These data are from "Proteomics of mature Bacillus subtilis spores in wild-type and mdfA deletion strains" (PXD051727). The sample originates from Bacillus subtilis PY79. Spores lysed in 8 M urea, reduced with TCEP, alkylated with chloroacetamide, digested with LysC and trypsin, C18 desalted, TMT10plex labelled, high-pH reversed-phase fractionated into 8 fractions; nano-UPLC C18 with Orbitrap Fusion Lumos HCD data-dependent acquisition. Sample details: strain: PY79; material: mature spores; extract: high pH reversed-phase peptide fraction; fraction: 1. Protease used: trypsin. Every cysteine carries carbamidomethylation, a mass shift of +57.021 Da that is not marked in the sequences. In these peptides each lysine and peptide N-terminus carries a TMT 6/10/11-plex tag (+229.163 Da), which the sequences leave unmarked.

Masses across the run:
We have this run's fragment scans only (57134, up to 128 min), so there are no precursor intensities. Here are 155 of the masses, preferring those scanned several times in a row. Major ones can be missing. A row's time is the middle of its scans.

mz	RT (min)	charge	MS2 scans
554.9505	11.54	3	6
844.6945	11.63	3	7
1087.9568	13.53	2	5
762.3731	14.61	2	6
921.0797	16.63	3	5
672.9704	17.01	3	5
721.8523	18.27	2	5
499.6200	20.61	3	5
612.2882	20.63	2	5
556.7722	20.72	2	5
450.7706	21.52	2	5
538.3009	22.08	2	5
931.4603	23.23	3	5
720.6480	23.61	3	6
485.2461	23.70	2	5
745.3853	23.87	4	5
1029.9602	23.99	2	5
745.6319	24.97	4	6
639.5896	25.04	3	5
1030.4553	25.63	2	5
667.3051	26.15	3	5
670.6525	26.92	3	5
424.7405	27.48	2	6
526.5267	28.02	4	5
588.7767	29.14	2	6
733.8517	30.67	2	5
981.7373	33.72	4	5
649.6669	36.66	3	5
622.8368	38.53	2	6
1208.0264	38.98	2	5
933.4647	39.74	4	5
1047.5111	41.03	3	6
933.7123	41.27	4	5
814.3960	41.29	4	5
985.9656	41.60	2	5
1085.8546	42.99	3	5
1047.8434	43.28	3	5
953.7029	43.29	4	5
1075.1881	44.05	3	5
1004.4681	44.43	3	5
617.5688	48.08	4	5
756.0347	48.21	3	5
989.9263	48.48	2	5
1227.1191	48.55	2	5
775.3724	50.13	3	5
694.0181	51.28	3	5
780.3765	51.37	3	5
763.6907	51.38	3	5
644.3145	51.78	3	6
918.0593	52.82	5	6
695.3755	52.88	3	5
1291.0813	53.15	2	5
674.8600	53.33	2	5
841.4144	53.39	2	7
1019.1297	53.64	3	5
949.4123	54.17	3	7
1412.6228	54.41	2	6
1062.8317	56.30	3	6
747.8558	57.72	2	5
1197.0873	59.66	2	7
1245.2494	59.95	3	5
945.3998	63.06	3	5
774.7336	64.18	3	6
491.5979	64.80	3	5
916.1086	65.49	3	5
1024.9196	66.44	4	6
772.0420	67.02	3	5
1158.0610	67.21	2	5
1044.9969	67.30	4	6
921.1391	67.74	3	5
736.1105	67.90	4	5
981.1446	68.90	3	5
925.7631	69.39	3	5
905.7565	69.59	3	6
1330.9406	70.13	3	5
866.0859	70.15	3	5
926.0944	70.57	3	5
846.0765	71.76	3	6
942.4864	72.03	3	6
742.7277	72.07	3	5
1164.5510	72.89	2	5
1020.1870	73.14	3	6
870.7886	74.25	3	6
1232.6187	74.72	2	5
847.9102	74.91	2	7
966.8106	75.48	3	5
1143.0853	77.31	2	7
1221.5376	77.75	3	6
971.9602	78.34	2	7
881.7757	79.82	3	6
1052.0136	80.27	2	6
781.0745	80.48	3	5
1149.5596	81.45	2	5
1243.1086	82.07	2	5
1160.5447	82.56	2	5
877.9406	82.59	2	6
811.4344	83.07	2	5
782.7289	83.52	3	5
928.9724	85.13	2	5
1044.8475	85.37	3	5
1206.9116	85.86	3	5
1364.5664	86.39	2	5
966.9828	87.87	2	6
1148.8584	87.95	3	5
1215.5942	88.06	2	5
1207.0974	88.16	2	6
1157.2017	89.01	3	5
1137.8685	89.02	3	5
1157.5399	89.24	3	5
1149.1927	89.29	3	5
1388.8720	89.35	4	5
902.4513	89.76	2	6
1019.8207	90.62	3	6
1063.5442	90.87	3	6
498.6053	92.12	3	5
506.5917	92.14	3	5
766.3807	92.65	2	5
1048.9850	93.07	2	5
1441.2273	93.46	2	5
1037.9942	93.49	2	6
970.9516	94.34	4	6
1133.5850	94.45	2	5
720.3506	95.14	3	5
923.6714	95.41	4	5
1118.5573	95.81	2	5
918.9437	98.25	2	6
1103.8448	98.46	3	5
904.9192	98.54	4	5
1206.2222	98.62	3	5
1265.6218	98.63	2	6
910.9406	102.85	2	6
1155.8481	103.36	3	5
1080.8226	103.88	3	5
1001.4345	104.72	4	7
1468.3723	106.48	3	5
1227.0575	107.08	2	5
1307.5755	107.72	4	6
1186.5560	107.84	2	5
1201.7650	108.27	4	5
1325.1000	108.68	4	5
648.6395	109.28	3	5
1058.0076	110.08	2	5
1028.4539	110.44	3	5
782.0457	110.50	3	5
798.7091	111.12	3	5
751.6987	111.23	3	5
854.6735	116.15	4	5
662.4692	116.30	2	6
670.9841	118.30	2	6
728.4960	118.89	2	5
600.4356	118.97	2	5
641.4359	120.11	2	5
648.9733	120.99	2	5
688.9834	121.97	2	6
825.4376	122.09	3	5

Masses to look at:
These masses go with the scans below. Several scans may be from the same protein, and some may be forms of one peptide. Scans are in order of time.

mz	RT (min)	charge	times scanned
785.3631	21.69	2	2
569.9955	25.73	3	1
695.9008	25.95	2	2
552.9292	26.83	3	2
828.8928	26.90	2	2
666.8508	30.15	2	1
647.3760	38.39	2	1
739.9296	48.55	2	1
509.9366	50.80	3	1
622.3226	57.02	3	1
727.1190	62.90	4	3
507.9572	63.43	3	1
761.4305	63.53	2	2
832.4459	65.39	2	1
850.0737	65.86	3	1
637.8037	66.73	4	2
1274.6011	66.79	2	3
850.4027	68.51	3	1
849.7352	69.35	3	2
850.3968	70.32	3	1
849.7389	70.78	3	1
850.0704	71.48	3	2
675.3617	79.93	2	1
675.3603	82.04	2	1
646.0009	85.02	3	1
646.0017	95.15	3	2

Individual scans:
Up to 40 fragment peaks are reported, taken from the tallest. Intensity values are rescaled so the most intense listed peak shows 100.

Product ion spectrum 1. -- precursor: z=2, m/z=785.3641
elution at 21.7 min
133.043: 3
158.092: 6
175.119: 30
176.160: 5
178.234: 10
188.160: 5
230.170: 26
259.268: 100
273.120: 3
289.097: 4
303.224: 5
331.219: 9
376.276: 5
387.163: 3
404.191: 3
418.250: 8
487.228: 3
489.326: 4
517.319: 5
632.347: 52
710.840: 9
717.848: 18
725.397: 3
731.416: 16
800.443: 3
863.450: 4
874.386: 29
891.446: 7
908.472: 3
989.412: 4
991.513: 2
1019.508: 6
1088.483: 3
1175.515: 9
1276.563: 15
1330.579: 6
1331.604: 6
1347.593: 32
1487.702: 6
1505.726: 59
Match: TSVDVCQM[+15.9949]NDR - 0.99
Protein: Putative lipid kinase BmrU (bmrU, P39074)
Peak assignments:
175.119 y1
404.191 y3
331.219 b1
418.250 b2
517.319 b3
632.347 b4
731.416 b5
891.446 b6
1019.508 b7
158.092 y1-17
273.120 y2-17
387.163 y3-17
487.228 y4-64
874.386 y7-64
989.412 y8-64
1088.483 y9-64
1175.515 y10-64
1331.604 b10-64
303.224 a1
489.326 a3
863.450 a6
991.513 a7
133.043 imm. C(cam)
230.170 cleaved tag

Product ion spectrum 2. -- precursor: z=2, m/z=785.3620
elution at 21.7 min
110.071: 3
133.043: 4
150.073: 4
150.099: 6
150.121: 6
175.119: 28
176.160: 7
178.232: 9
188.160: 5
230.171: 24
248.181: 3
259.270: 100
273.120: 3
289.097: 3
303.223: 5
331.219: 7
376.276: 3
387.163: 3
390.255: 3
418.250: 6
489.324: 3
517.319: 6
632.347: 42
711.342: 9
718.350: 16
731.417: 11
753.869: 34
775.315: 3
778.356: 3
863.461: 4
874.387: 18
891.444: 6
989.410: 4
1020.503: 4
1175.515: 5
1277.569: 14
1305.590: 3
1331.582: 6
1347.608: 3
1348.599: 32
The same precursor as scan 1 and at about the same time. The peaks in common include scan 1's b1, b2, b3, b4, b5, b6 and y1.
Match: TSVDVCQM[+15.9949]NDR - 0.99
Protein: Putative lipid kinase BmrU (bmrU, P39074)
Peak assignments:
175.119 y1
331.219 b1
418.250 b2
517.319 b3
632.347 b4
731.417 b5
891.444 b6
273.120 y2-17
387.163 y3-17
775.315 y6-64
874.387 y7-64
989.410 y8-64
1175.515 y10-64
303.223 a1
390.255 a2
489.324 a3
133.043 imm. C(cam)
230.171 cleaved tag

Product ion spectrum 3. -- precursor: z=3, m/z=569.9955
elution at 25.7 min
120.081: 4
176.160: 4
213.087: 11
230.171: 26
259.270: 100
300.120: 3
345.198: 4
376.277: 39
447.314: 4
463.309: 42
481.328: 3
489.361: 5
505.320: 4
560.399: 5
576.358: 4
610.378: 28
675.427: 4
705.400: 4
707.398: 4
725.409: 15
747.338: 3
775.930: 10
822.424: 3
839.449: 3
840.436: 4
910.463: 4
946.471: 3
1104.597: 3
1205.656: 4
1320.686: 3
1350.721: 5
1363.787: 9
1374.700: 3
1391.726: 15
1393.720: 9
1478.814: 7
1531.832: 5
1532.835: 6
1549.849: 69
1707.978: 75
Match: DGSEEKVEK - 0.99
Protein: Sporulation protein YpeB (ypeB, P38490)
Peak assignments:
376.277 y1
505.320 y2
481.328 y4^2
1363.787 y8
345.198 b1
747.338 b5
1104.597 b6
1707.978 precursor
230.171 cleaved tag

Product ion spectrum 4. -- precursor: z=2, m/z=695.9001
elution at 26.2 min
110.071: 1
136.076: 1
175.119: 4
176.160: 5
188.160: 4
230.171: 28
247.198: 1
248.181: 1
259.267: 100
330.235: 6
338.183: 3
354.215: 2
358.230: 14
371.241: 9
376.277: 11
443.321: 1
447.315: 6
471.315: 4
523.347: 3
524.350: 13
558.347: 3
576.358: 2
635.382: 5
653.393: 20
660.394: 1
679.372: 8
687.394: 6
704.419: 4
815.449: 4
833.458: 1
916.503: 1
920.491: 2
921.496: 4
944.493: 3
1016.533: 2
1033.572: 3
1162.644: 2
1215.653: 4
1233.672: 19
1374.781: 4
Match: QISEQEAK - 0.99
Protein: Sporulation protein YpeB (ypeB, P38490)
Peak assignments:
376.277 y1
447.315 y2
576.358 y3
704.419 y4
833.458 y5
920.491 y6
1033.572 y7
358.230 b1
471.315 b2
558.347 b3
687.394 b4
815.449 b5
944.493 b6
330.235 a1
443.321 a2
916.503 a6
230.171 cleaved tag

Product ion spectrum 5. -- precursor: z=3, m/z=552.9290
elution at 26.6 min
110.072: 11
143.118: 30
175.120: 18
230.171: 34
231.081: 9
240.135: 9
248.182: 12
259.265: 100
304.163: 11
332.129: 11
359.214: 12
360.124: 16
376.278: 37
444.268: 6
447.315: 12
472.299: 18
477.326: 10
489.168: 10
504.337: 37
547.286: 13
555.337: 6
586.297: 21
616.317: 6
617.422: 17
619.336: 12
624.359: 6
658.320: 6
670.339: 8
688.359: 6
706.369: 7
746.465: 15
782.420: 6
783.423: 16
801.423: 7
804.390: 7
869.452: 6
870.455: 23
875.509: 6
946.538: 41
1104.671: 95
Match: ELM[+15.9949]SM[+15.9949]EQGSIDR - 0.90
Protein: Putative lipid kinase BmrU (bmrU, P39074)
Peak assignments:
175.120 y1
547.286 y5
804.390 y7
359.214 b1
472.299 b2
619.336 b3
706.369 b4
658.320 y6-17
555.337 b3-64
688.359 b4-18
230.171 cleaved tag

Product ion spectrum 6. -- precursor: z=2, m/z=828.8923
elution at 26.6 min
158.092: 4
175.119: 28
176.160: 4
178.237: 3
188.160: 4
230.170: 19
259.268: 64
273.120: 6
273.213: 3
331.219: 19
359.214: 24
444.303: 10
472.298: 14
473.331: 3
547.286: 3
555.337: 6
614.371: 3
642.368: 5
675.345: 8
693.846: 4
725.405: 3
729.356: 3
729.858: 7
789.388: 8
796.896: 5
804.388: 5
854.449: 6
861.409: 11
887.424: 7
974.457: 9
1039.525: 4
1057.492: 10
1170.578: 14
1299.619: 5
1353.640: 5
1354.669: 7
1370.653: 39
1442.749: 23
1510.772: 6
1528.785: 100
Same neutral mass as scan 5, in a different charge state and at about the same time. Shared peaks include scan 5's b1, b2, y1, y5 and y7.
Match: ELM[+15.9949]SM[+15.9949]EQGSIDR - 0.99
Protein: Putative lipid kinase BmrU (bmrU, P39074)
Peak assignments:
175.119 y1
547.286 y5
675.345 y6
804.388 y7
359.214 b1
472.298 b2
158.092 y1-17
273.120 y2-17
887.424 y8-64
974.457 y9-64
555.337 b3-64
642.368 b4-64
331.219 a1
444.303 a2
796.896 precursor-64^2
230.170 cleaved tag

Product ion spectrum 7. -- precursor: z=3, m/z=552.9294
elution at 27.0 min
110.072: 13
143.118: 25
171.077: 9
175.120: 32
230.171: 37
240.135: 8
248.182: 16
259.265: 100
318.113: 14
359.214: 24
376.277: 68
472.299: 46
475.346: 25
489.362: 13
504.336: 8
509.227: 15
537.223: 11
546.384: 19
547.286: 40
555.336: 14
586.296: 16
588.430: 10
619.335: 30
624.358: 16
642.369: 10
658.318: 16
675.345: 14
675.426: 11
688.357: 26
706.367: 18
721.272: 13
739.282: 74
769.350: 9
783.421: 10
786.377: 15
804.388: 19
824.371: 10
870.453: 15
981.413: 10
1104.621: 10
Same precursor as scan 5 and at about the same time. Recurring here: that scan's b1, b2, b3, b4, y1, y5 and y7.
Match: ELM[+15.9949]SM[+15.9949]EQGSIDR - 0.99
Protein: Putative lipid kinase BmrU (bmrU, P39074)
Peak assignments:
175.120 y1
547.286 y5
675.345 y6
804.388 y7
359.214 b1
472.299 b2
619.335 b3
706.367 b4
658.318 y6-17
786.377 y7-18
555.336 b3-64
642.369 b4-64
688.357 b4-18
230.171 cleaved tag

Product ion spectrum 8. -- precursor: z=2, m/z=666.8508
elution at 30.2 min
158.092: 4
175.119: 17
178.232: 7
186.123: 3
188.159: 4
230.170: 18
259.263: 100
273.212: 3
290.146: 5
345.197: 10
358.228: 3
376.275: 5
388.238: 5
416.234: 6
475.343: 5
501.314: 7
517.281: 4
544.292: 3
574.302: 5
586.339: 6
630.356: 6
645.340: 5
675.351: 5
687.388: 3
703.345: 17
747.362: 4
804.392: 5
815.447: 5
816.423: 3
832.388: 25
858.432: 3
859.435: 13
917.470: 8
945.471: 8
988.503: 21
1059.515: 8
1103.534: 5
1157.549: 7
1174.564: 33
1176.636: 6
Match: DATGEELNVR - 0.99
Protein: Carboxypeptidase 1 (ypwA, P50848)
Peak assignments:
175.119 y1
501.314 y4
630.356 y5
816.423 y7
917.470 y8
988.503 y9
345.197 b1
416.234 b2
517.281 b3
574.302 b4
703.345 b5
832.388 b6
945.471 b7
1059.515 b8
158.092 y1-17
388.238 a2
675.351 a5
804.392 a6
230.170 cleaved tag

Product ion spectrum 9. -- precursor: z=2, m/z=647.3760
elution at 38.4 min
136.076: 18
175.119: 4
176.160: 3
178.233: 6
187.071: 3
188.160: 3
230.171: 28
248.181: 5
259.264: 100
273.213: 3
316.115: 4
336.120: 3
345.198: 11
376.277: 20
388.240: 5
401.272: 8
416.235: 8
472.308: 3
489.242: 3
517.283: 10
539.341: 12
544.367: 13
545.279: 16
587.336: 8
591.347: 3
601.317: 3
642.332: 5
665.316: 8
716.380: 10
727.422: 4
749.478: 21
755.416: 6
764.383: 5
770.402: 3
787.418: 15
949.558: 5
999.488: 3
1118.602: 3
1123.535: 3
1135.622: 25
Match: N[+0.9840]AEPIYK - 0.99
Protein: Sporulation protein YpeB (ypeB, P38490)
Peak assignments:
376.277 y1
539.341 y2
749.478 y4
949.558 y6
345.198 b1
416.235 b2
545.279 b3
642.332 b4
755.416 b5
388.240 a2
517.283 a3
727.422 a5
136.076 imm. Y
230.171 cleaved tag

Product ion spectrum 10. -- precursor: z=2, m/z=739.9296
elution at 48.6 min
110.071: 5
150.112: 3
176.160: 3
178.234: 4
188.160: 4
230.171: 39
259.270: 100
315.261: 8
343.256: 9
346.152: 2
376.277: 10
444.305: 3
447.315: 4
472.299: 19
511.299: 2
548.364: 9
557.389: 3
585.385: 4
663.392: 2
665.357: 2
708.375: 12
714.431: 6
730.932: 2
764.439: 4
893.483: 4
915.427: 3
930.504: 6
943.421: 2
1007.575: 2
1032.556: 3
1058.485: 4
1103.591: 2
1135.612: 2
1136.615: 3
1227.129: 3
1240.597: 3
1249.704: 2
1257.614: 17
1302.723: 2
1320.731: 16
Match: IEIETDTAK isolated at M+1 - 0.99
Protein: Putative lipid kinase BmrU (bmrU, P39074)
Peak assignments:
376.277 y1
447.315 y2
548.364 y3
663.392 y4
764.439 y5
893.483 y6
1135.612 y8
343.256 b1
472.299 b2
585.385 b3
714.431 b4
930.504 b6
315.261 a1
444.305 a2
557.389 a3
230.171 cleaved tag
1136.615 y8 iso1

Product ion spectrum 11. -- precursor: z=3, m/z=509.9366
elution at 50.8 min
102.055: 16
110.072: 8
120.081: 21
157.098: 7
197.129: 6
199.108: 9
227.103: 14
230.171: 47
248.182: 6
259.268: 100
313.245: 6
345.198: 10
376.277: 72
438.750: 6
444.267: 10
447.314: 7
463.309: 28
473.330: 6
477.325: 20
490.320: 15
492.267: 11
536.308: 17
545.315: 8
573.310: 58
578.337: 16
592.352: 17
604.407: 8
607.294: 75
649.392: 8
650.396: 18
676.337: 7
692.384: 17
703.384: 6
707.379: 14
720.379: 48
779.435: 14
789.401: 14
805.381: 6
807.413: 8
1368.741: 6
Match: FDDLSEDTK - 0.98
Protein: Carboxypeptidase 1 (ypwA, P50848)
Peak assignments:
376.277 y1
477.325 y2
592.352 y3
492.267 b2
607.294 b3
720.379 b4
807.413 b5
703.384 y4-18
789.401 b5-18
692.384 a4
102.055 imm. E
120.081 imm. F
230.171 cleaved tag

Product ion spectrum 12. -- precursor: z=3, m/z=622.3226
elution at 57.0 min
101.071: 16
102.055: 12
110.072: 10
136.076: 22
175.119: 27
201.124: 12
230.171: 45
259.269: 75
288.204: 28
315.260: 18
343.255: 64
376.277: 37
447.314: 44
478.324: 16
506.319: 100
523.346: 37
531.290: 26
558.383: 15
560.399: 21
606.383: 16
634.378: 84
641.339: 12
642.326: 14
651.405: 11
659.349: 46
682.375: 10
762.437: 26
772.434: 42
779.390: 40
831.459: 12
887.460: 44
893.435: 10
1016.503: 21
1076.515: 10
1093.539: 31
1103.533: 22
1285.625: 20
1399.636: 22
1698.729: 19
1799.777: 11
Match: LYQQSEDIQNELR - 0.99
Protein: Sporulation protein YpeB (ypeB, P38490)
Peak assignments:
175.119 y1
288.204 y2
531.290 y4
659.349 y5
772.434 y6
887.460 y7
1016.503 y8
1103.533 y9
343.255 b1
506.319 b2
634.378 b3
762.437 b4
1093.539 b7
641.339 y5-18
642.326 y5-17
831.459 b5-18
1076.515 b7-17
315.260 a1
478.324 a2
606.383 a3
101.071 imm. Q
102.055 imm. E
136.076 imm. Y
230.171 cleaved tag

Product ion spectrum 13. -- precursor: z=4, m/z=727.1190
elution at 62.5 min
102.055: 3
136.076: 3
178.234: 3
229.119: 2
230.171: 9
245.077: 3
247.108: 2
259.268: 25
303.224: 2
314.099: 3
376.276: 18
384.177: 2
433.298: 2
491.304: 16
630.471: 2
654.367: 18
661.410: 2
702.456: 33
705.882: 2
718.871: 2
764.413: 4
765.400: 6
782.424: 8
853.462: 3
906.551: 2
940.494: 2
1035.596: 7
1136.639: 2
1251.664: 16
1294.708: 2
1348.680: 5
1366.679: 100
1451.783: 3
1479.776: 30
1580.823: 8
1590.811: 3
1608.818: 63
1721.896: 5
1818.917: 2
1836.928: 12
Match: KN[+0.9840]GFETDDLEIDESAQYDK - 0.99
Protein: Sporulation protein YpeB (ypeB, P38490)
Peak assignments:
376.276 y1
491.304 y2
654.367 y3
782.424 y4
853.462 y5
940.494 y6
702.456 b2
906.551 b4
1035.596 b5
1136.639 b6
1251.664 b7
1366.679 b8
1479.776 b9
1608.818 b10
1721.896 b11
1836.928 b12
764.413 y4-18
765.400 y4-17
1348.680 b8-18
1590.811 b10-18
1818.917 b12-18
1451.783 a9
1580.823 a10
229.119 int(DL)
245.077 int(DE)
102.055 imm. E
136.076 imm. Y
230.171 cleaved tag

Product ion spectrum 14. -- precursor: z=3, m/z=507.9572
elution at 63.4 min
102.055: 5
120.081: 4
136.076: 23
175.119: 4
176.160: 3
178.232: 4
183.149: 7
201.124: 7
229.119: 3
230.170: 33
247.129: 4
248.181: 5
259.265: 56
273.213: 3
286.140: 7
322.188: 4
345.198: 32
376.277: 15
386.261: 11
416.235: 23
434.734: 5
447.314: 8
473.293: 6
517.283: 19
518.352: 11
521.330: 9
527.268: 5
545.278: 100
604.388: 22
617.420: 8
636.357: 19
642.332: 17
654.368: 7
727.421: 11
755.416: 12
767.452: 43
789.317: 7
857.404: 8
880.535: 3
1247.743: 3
Relative to scan 9, the neutral mass is about 228.11 Da heavier. Recurring here: scan 9's b1, b2, b3, b4 and b5. Moved by the same mass: scan 9's y1 to 604.388 (y3 here), y2 to 767.452 (y4 here).
Match: N[+0.9840]AEPIYKDL - 0.99
Protein: Sporulation protein YpeB (ypeB, P38490)
Peak assignments:
247.129 y2
604.388 y3
767.452 y4
880.535 y5
345.198 b1
416.235 b2
545.278 b3
642.332 b4
755.416 b5
229.119 y2-18
527.268 b3-18
517.283 a3
727.421 a5
473.293 int(KD)
521.330 int(YK)
636.357 int(YKD)
102.055 imm. E
136.076 imm. Y
230.170 cleaved tag

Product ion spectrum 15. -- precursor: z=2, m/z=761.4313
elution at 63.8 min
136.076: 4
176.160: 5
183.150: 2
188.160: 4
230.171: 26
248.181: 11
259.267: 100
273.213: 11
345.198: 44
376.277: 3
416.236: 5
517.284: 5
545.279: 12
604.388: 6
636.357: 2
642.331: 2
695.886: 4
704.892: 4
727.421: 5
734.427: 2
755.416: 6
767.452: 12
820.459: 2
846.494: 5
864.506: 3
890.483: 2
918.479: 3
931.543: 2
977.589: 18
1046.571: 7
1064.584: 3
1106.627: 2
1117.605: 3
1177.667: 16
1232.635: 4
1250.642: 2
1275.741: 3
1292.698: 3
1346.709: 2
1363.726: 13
Same neutral mass as scan 14, in a different charge state and at about the same time. Shared peaks include that scan's b1, b2, b3, b4, b5, y3 and y4.
Match: N[+0.9840]AEPIYKDL - 0.99
Protein: Sporulation protein YpeB (ypeB, P38490)
Peak assignments:
604.388 y3
767.452 y4
977.589 y6
1106.627 y7
1177.667 y8
345.198 b1
416.236 b2
545.279 b3
642.331 b4
755.416 b5
918.479 b6
1275.741 b7
695.886 b8^2
517.284 a3
727.421 a5
890.483 a6
636.357 int(YKD)
846.494 int(PIYKD)
136.076 imm. Y
230.171 cleaved tag

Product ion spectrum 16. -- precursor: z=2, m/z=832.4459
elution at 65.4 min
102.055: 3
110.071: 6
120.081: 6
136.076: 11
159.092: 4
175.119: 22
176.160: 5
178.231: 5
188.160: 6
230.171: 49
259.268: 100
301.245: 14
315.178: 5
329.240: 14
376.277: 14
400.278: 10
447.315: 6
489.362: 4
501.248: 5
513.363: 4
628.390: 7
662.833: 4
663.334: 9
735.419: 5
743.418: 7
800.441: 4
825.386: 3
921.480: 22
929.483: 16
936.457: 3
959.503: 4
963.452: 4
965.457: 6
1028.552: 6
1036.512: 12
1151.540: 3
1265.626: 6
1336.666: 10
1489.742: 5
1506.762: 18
Match: VALDDGEVVGFSAR - 0.99
Protein: Sporulation protein YpeB (ypeB, P38490)
Peak assignments:
175.119 y1
735.419 y7
921.480 y9
1036.512 y10
1151.540 y11
329.240 b1
400.278 b2
513.363 b3
628.390 b4
743.418 b5
800.441 b6
929.483 b7
1028.552 b8
315.178 y3-18
301.245 a1
102.055 imm. E
120.081 imm. F
230.171 cleaved tag

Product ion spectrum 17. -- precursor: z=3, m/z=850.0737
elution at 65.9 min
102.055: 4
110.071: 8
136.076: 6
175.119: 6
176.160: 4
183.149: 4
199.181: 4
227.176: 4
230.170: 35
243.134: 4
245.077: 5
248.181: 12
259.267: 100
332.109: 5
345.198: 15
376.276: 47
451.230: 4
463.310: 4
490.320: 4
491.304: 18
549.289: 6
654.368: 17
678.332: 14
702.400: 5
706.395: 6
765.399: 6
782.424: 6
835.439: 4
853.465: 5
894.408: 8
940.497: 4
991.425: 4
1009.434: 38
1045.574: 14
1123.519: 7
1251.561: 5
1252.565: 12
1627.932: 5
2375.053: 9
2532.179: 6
Against scan 13, the neutral mass is about 357.25 Da lighter. Recurring here: scan 13's y1, y2, y3, y4, y5 and y6. Moved by the same mass: that scan's b7 to 894.408 (b6 here), b8 to 1009.434 (b7 here), b10 to 1251.561 (b9 here).
Match: N[+0.9840]GFETDDLEIDESAQYDK - 0.99
Protein: Sporulation protein YpeB (ypeB, P38490)
Peak assignments:
376.276 y1
491.304 y2
654.368 y3
782.424 y4
853.465 y5
940.497 y6
345.198 b1
549.289 b3
678.332 b4
894.408 b6
1009.434 b7
1251.561 b9
765.399 y4-17
991.425 b7-18
243.134 int(LE)
245.077 int(DE)
332.109 int(TDD)
102.055 imm. E
136.076 imm. Y
230.170 cleaved tag

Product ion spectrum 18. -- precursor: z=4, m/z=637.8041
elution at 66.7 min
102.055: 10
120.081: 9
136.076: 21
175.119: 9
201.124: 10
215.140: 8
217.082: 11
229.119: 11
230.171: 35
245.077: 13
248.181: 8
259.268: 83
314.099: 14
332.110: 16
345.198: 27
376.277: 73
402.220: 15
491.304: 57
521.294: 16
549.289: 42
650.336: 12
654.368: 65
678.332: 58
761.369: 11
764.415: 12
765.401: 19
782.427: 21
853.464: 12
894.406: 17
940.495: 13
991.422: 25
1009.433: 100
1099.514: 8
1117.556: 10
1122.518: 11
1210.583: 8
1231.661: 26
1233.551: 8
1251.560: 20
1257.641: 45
The same neutral mass as scan 17, in a different charge state. Shared peaks include scan 17's b7, b9, y1, y2, y3, y4, y5 and y6.
Match: N[+0.9840]GFETDDLEIDESAQYDK - 0.99
Protein: Sporulation protein YpeB (ypeB, P38490)
Peak assignments:
376.277 y1
491.304 y2
654.368 y3
782.427 y4
853.464 y5
940.495 y6
345.198 b1
402.220 b2
549.289 b3
678.332 b4
894.406 b6
1009.433 b7
1122.518 b8
1251.560 b9
764.415 y4-18
765.401 y4-17
761.369 b5-18
991.422 b7-18
1233.551 b9-18
521.294 a3
650.336 a4
201.124 int(DL-28)
217.082 int(TD)
229.119 int(DL)
245.077 int(DE)
314.099 int(TDD-18)
332.110 int(TDD)
102.055 imm. E
120.081 imm. F
136.076 imm. Y
230.171 cleaved tag

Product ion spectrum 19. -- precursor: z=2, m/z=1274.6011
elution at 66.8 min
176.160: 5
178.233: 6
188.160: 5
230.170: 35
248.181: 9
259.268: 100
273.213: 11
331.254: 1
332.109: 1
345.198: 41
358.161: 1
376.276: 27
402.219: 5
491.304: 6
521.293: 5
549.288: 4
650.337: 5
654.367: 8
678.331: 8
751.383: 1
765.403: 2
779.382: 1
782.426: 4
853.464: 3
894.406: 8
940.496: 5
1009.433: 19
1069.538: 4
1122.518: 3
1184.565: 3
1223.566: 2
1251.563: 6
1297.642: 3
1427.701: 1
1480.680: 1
The same neutral mass as scan 18, at another charge and at about the same time. The peaks in common include scan 18's b8, b9, y1, y2, y3, y4, y5 and y6.
Match: N[+0.9840]GFETDDLEIDESAQYDK - 0.99
Protein: Sporulation protein YpeB (ypeB, P38490)
Peak assignments:
376.276 y1
491.304 y2
654.367 y3
782.426 y4
853.464 y5
940.496 y6
1069.538 y7
1184.565 y8
1297.642 y9
345.198 b1
402.219 b2
549.288 b3
678.331 b4
779.382 b5
894.406 b6
1009.433 b7
1122.518 b8
1251.563 b9
765.403 y4-17
521.293 a3
650.337 a4
751.383 a5
1223.566 a9
332.109 int(TDD)
358.161 int(DLE)
230.170 cleaved tag

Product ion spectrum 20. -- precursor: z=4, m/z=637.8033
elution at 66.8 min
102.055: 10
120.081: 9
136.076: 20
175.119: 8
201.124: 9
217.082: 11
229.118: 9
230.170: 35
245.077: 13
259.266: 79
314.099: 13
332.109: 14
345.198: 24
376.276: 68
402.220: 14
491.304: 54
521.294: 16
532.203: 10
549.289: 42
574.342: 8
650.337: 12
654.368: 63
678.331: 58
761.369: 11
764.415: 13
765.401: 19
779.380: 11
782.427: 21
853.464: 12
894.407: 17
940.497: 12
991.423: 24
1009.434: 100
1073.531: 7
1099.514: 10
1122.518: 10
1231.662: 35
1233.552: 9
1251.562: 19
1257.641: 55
Same precursor as scan 18 and at about the same time. Shared peaks include scan 18's b8, b9, y1, y2, y3, y4, y5 and y6.
Match: N[+0.9840]GFETDDLEIDESAQYDK - 0.99
Protein: Sporulation protein YpeB (ypeB, P38490)
Peak assignments:
376.276 y1
491.304 y2
654.368 y3
782.427 y4
853.464 y5
940.497 y6
345.198 b1
402.220 b2
549.289 b3
678.331 b4
779.380 b5
894.407 b6
1009.434 b7
1122.518 b8
1251.562 b9
764.415 y4-18
765.401 y4-17
761.369 b5-18
991.423 b7-18
1233.552 b9-18
521.294 a3
650.337 a4
201.124 int(DL-28)
217.082 int(TD)
229.118 int(DL)
245.077 int(DE)
314.099 int(TDD-18)
332.109 int(TDD)
102.055 imm. E
120.081 imm. F
136.076 imm. Y
230.170 cleaved tag

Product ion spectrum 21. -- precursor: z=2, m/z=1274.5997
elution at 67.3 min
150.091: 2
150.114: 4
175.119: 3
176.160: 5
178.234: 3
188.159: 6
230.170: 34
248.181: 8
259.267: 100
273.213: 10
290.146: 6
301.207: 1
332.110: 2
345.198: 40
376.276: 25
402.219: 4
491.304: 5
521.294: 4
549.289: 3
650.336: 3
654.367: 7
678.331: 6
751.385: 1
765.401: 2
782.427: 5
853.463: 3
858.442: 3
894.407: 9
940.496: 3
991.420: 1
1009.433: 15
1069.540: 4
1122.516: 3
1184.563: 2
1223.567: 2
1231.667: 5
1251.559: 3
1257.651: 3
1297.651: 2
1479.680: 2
Same neutral mass as scan 20, in a different charge state. The peaks in common include scan 20's b8, b9, y1, y2, y3, y4, y5 and y6.
Match: N[+0.9840]GFETDDLEIDESAQYDK - 0.99
Protein: Sporulation protein YpeB (ypeB, P38490)
Peak assignments:
376.276 y1
491.304 y2
654.367 y3
782.427 y4
853.463 y5
940.496 y6
1069.540 y7
1184.563 y8
1297.651 y9
345.198 b1
402.219 b2
549.289 b3
678.331 b4
894.407 b6
1009.433 b7
1122.516 b8
1251.559 b9
1479.680 b11
765.401 y4-17
991.420 b7-18
521.294 a3
650.336 a4
1223.567 a9
332.110 int(TDD)
230.170 cleaved tag

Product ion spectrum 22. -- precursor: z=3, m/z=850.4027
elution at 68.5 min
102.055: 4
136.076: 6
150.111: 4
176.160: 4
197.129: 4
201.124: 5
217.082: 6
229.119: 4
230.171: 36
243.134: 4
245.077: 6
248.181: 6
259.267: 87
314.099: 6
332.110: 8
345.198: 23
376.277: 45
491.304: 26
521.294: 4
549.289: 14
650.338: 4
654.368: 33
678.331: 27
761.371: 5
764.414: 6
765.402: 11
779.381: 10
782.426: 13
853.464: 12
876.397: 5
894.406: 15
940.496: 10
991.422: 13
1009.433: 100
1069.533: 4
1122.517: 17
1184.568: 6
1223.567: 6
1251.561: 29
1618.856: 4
Match: N[+0.9840]GFETDDLEIDESAQYDK isolated at M+1 - 0.90
Protein: Sporulation protein YpeB (ypeB, P38490)
Peak assignments:
376.277 y1
491.304 y2
654.368 y3
782.426 y4
853.464 y5
940.496 y6
1069.533 y7
1184.568 y8
345.198 b1
549.289 b3
678.331 b4
779.381 b5
894.406 b6
1009.433 b7
1122.517 b8
1251.561 b9
764.414 y4-18
765.402 y4-17
761.371 b5-18
876.397 b6-18
991.422 b7-18
521.294 a3
650.338 a4
1223.567 a9
201.124 int(DL-28)
217.082 int(TD)
229.119 int(DL)
243.134 int(LE)
245.077 int(DE)
314.099 int(TDD-18)
332.110 int(TDD)
102.055 imm. E
136.076 imm. Y
230.171 cleaved tag

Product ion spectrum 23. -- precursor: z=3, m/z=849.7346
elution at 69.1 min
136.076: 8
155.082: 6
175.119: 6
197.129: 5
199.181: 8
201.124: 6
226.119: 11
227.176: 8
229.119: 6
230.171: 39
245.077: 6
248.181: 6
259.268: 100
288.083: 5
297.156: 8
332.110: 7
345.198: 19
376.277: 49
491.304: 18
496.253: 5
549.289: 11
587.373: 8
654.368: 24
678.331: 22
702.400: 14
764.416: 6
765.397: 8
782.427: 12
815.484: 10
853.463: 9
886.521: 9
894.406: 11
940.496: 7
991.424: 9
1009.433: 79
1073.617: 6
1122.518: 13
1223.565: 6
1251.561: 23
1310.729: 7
Compared with scan 20, this peptide measures about 1.00 Da lighter. Recurring here: that scan's y1, y2, y3, y4, y5 and y6.
Match: NGFETDDLEIDESAQYDK - 0.90
Protein: Sporulation protein YpeB (ypeB, P38490)
Peak assignments:
376.277 y1
491.304 y2
654.368 y3
782.427 y4
853.463 y5
940.496 y6
764.416 y4-18
765.397 y4-17
991.424 b7-17
332.110 int(TDD)
136.076 imm. Y
230.171 cleaved tag

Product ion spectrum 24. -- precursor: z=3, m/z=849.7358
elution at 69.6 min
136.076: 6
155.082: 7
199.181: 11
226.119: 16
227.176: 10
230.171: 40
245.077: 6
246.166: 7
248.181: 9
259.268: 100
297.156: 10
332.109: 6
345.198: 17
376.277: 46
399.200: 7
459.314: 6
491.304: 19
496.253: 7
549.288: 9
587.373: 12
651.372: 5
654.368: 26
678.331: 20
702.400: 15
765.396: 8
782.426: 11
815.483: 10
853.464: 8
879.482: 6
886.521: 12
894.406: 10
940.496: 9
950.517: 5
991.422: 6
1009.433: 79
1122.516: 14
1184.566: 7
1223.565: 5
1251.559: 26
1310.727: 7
The same precursor as scan 23. The peaks in common include that scan's y1, y2, y3, y4, y5 and y6.
Match: NGFETDDLEIDESAQYDK - 0.90
Protein: Sporulation protein YpeB (ypeB, P38490)
Peak assignments:
376.277 y1
491.304 y2
654.368 y3
782.426 y4
853.464 y5
940.496 y6
1184.566 y8
765.396 y4-17
991.422 b7-17
332.109 int(TDD)
136.076 imm. Y
230.171 cleaved tag

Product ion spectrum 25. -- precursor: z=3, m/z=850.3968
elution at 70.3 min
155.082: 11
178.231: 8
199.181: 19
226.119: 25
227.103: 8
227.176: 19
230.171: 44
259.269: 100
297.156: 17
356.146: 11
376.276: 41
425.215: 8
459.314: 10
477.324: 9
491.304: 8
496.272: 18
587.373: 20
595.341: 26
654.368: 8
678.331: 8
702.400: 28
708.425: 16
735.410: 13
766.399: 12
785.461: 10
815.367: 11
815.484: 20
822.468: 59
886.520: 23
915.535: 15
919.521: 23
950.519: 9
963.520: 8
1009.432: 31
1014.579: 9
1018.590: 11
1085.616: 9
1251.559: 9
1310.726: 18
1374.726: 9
Relative to scan 17, the neutral mass is about 0.97 Da heavier. The peaks in common include scan 17's b4, b7, b9, y1, y2 and y3.
Match: N[+0.9840]GFETDDLEIDESAQ[+0.9840]YDK - 0.70 or N[+0.9840]GFETDDLEIDESAQYDK isolated at M+1 - 0.15
Protein: Sporulation protein YpeB (ypeB, P38490)
Peak assignments for the first candidate:
376.276 y1
491.304 y2
654.368 y3
678.331 b4
1009.432 b7
1251.559 b9
230.171 cleaved tag

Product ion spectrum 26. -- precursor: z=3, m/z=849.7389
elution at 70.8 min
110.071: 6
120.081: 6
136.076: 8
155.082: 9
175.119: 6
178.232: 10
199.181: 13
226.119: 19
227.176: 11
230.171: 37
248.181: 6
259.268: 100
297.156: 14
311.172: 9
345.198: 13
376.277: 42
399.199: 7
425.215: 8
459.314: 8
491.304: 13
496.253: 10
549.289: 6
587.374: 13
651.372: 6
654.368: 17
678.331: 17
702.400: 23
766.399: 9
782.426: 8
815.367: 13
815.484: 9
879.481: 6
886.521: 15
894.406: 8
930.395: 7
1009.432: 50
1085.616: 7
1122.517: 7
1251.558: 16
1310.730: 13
The same precursor as scan 24. Recurring here: that scan's y1, y2, y3 and y4.
Match: NGFETDDLEIDESAQYDK - 0.60
Protein: Sporulation protein YpeB (ypeB, P38490), if the peptide is right
Peak assignments:
376.277 y1
491.304 y2
654.368 y3
782.426 y4
120.081 imm. F
136.076 imm. Y
230.171 cleaved tag

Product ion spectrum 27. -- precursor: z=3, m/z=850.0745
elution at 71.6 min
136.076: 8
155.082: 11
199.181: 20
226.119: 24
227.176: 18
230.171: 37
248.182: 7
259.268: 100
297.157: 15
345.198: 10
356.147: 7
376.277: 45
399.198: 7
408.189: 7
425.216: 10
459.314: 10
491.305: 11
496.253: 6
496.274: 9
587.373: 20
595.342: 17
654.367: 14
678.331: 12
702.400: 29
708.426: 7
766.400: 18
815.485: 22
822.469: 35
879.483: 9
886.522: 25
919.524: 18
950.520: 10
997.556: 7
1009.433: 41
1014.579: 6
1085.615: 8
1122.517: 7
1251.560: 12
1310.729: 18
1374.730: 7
The same precursor as scan 17, but 6 min later. The peaks in common include that scan's b1, b4, b7, b9, y1, y2 and y3.
Match: N[+0.9840]GFETDDLEIDESAQYDK - 0.90
Protein: Sporulation protein YpeB (ypeB, P38490)
Peak assignments:
376.277 y1
491.305 y2
654.367 y3
345.198 b1
678.331 b4
1009.433 b7
1122.517 b8
1251.560 b9
136.076 imm. Y
230.171 cleaved tag

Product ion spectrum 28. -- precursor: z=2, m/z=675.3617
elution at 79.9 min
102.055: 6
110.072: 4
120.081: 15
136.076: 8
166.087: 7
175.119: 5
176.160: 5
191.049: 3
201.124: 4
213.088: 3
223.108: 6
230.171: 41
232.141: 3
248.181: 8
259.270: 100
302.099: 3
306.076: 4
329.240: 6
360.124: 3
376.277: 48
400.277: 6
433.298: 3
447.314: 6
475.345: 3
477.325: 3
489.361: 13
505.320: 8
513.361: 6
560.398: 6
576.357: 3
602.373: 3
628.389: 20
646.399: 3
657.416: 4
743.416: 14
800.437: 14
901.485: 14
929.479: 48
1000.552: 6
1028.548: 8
Relative to scan 16, the neutral mass is about 314.17 Da lighter. Recurring here: that scan's b1, b2, b3, b4, b5, b6, b7 and b8.
Match: VALDDGEVVGF - 0.99
Protein: Sporulation protein YpeB (ypeB, P38490)
Peak assignments:
166.087 y1
223.108 y2
329.240 b1
400.277 b2
513.361 b3
628.389 b4
743.416 b5
800.437 b6
929.479 b7
1028.548 b8
901.485 a7
1000.552 a8
302.099 int(DGE)
102.055 imm. E
120.081 imm. F
230.171 cleaved tag

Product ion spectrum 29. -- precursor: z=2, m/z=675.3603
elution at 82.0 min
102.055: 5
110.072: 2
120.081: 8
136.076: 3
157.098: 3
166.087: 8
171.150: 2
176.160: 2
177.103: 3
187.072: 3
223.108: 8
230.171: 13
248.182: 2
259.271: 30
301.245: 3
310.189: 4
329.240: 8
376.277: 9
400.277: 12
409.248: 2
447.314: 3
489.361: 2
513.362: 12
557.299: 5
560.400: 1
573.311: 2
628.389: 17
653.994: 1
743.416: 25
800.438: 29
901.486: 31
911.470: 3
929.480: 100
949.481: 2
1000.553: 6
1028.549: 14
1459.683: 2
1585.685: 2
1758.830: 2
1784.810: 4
Same precursor as scan 28, but 2 min later. Shared peaks include scan 28's b3, b4, b5, b6, b7, b8, y1 and y2.
Match: VALDDGEVVGF - 0.99
Protein: Sporulation protein YpeB (ypeB, P38490)
Peak assignments:
166.087 y1
223.108 y2
329.240 b1
400.277 b2
513.362 b3
628.389 b4
743.416 b5
800.438 b6
929.480 b7
1028.549 b8
911.470 b7-18
301.245 a1
901.486 a7
1000.553 a8
157.098 int(VG)
187.072 int(GE)
102.055 imm. E
120.081 imm. F
230.171 cleaved tag

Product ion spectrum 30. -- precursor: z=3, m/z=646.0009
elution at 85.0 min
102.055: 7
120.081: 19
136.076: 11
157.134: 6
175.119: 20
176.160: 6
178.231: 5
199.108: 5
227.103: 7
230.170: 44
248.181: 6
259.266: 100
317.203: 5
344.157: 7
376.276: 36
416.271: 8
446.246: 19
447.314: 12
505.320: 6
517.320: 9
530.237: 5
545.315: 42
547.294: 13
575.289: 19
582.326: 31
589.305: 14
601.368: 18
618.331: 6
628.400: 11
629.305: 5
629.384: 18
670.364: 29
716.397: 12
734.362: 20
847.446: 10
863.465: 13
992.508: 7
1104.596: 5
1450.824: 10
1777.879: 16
Match: M[+15.9949]LEDLPEFDALLER - 0.99
Protein: Carboxypeptidase 1 (ypwA, P50848)
Peak assignments:
175.119 y1
601.368 y5
716.397 y6
863.465 y7
992.508 y8
734.362 b4
847.446 b5
670.364 b4-64
102.055 imm. E
120.081 imm. F
230.170 cleaved tag

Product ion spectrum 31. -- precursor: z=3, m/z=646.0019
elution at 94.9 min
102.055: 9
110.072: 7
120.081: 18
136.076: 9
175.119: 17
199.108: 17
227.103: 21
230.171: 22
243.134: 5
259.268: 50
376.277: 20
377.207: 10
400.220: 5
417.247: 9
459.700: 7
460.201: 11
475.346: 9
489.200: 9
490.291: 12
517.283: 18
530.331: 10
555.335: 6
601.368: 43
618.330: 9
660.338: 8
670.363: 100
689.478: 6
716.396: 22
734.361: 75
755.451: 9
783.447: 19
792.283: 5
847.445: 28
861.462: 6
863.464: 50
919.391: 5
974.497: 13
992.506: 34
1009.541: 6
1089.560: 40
Same precursor as scan 30, but 10 min later. Shared peaks include scan 30's b4, b5, y1, y5, y6, y7 and y8.
Match: M[+15.9949]LEDLPEFDALLER - 0.99
Protein: Carboxypeptidase 1 (ypwA, P50848)
Peak assignments:
175.119 y1
417.247 y3
530.331 y4
601.368 y5
716.396 y6
863.464 y7
992.506 y8
1089.560 y9
377.207 b1
490.291 b2
734.361 b4
847.445 b5
400.220 y3-17
974.497 y8-18
555.335 b3-64
670.363 b4-64
783.447 b5-64
1009.541 b7-64
199.108 int(PE-28)
227.103 int(PE)
243.134 int(LE)
489.200 int(PEFD)
102.055 imm. E
120.081 imm. F
230.171 cleaved tag

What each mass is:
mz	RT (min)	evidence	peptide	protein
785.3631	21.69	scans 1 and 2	TSVDVCQM[+15.9949]NDR	bmrU
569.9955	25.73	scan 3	DGSEEKVEK	ypeB
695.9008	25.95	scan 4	QISEQEAK	ypeB
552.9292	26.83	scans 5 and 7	ELM[+15.9949]SM[+15.9949]EQGSIDR	bmrU
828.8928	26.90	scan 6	ELM[+15.9949]SM[+15.9949]EQGSIDR	bmrU
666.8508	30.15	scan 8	DATGEELNVR	ypwA
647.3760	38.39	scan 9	N[+0.9840]AEPIYK	ypeB
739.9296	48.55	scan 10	IEIETDTAK isolated at M+1	bmrU
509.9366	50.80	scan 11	FDDLSEDTK	ypwA
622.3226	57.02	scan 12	LYQQSEDIQNELR	ypeB
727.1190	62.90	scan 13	KN[+0.9840]GFETDDLEIDESAQYDK	ypeB
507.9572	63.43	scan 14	N[+0.9840]AEPIYKDL	ypeB
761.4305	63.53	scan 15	N[+0.9840]AEPIYKDL	ypeB
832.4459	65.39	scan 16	VALDDGEVVGFSAR	ypeB
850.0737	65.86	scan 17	N[+0.9840]GFETDDLEIDESAQYDK	ypeB
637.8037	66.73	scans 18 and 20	N[+0.9840]GFETDDLEIDESAQYDK	ypeB
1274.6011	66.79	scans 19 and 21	N[+0.9840]GFETDDLEIDESAQYDK	ypeB
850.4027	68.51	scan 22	N[+0.9840]GFETDDLEIDESAQYDK isolated at M+1	ypeB
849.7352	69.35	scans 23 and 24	NGFETDDLEIDESAQYDK	ypeB
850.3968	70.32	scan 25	N[+0.9840]GFETDDLEIDESAQ[+0.9840]YDK (uncertain)	ypeB
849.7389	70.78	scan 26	NGFETDDLEIDESAQYDK (uncertain)	ypeB, if the peptide is right
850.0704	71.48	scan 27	N[+0.9840]GFETDDLEIDESAQYDK	ypeB
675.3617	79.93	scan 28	VALDDGEVVGF	ypeB
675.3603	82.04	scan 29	VALDDGEVVGF	ypeB
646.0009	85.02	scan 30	M[+15.9949]LEDLPEFDALLER	ypwA
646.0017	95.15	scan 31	M[+15.9949]LEDLPEFDALLER	ypwA

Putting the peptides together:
- Scans 1, 2, 5, 6, 7 and 10: 3 peptides of Putative lipid kinase BmrU (bmrU, P39074). These scans cover residues 121-131, 234-245 and 258-266 of its 297 residues.
- Scans 3, 4, 9, 12, 13, 14, 15, 16, 17, 18, 19, 20, 21, 22, 23, 24, 25, 27, 28 and 29: 9 peptides of Sporulation protein YpeB (ypeB, P38490). These scans cover residues 135-147, 219-226, 307-325, 349-362, 431-439 and 442-450 of its 450 residues. Scan 26 may belong here too.
- Scans 8, 11, 30 and 31: 3 peptides of Carboxypeptidase 1 (ypwA, P50848). These scans cover residues 74-82, 434-447 and 476-485 of its 501 residues.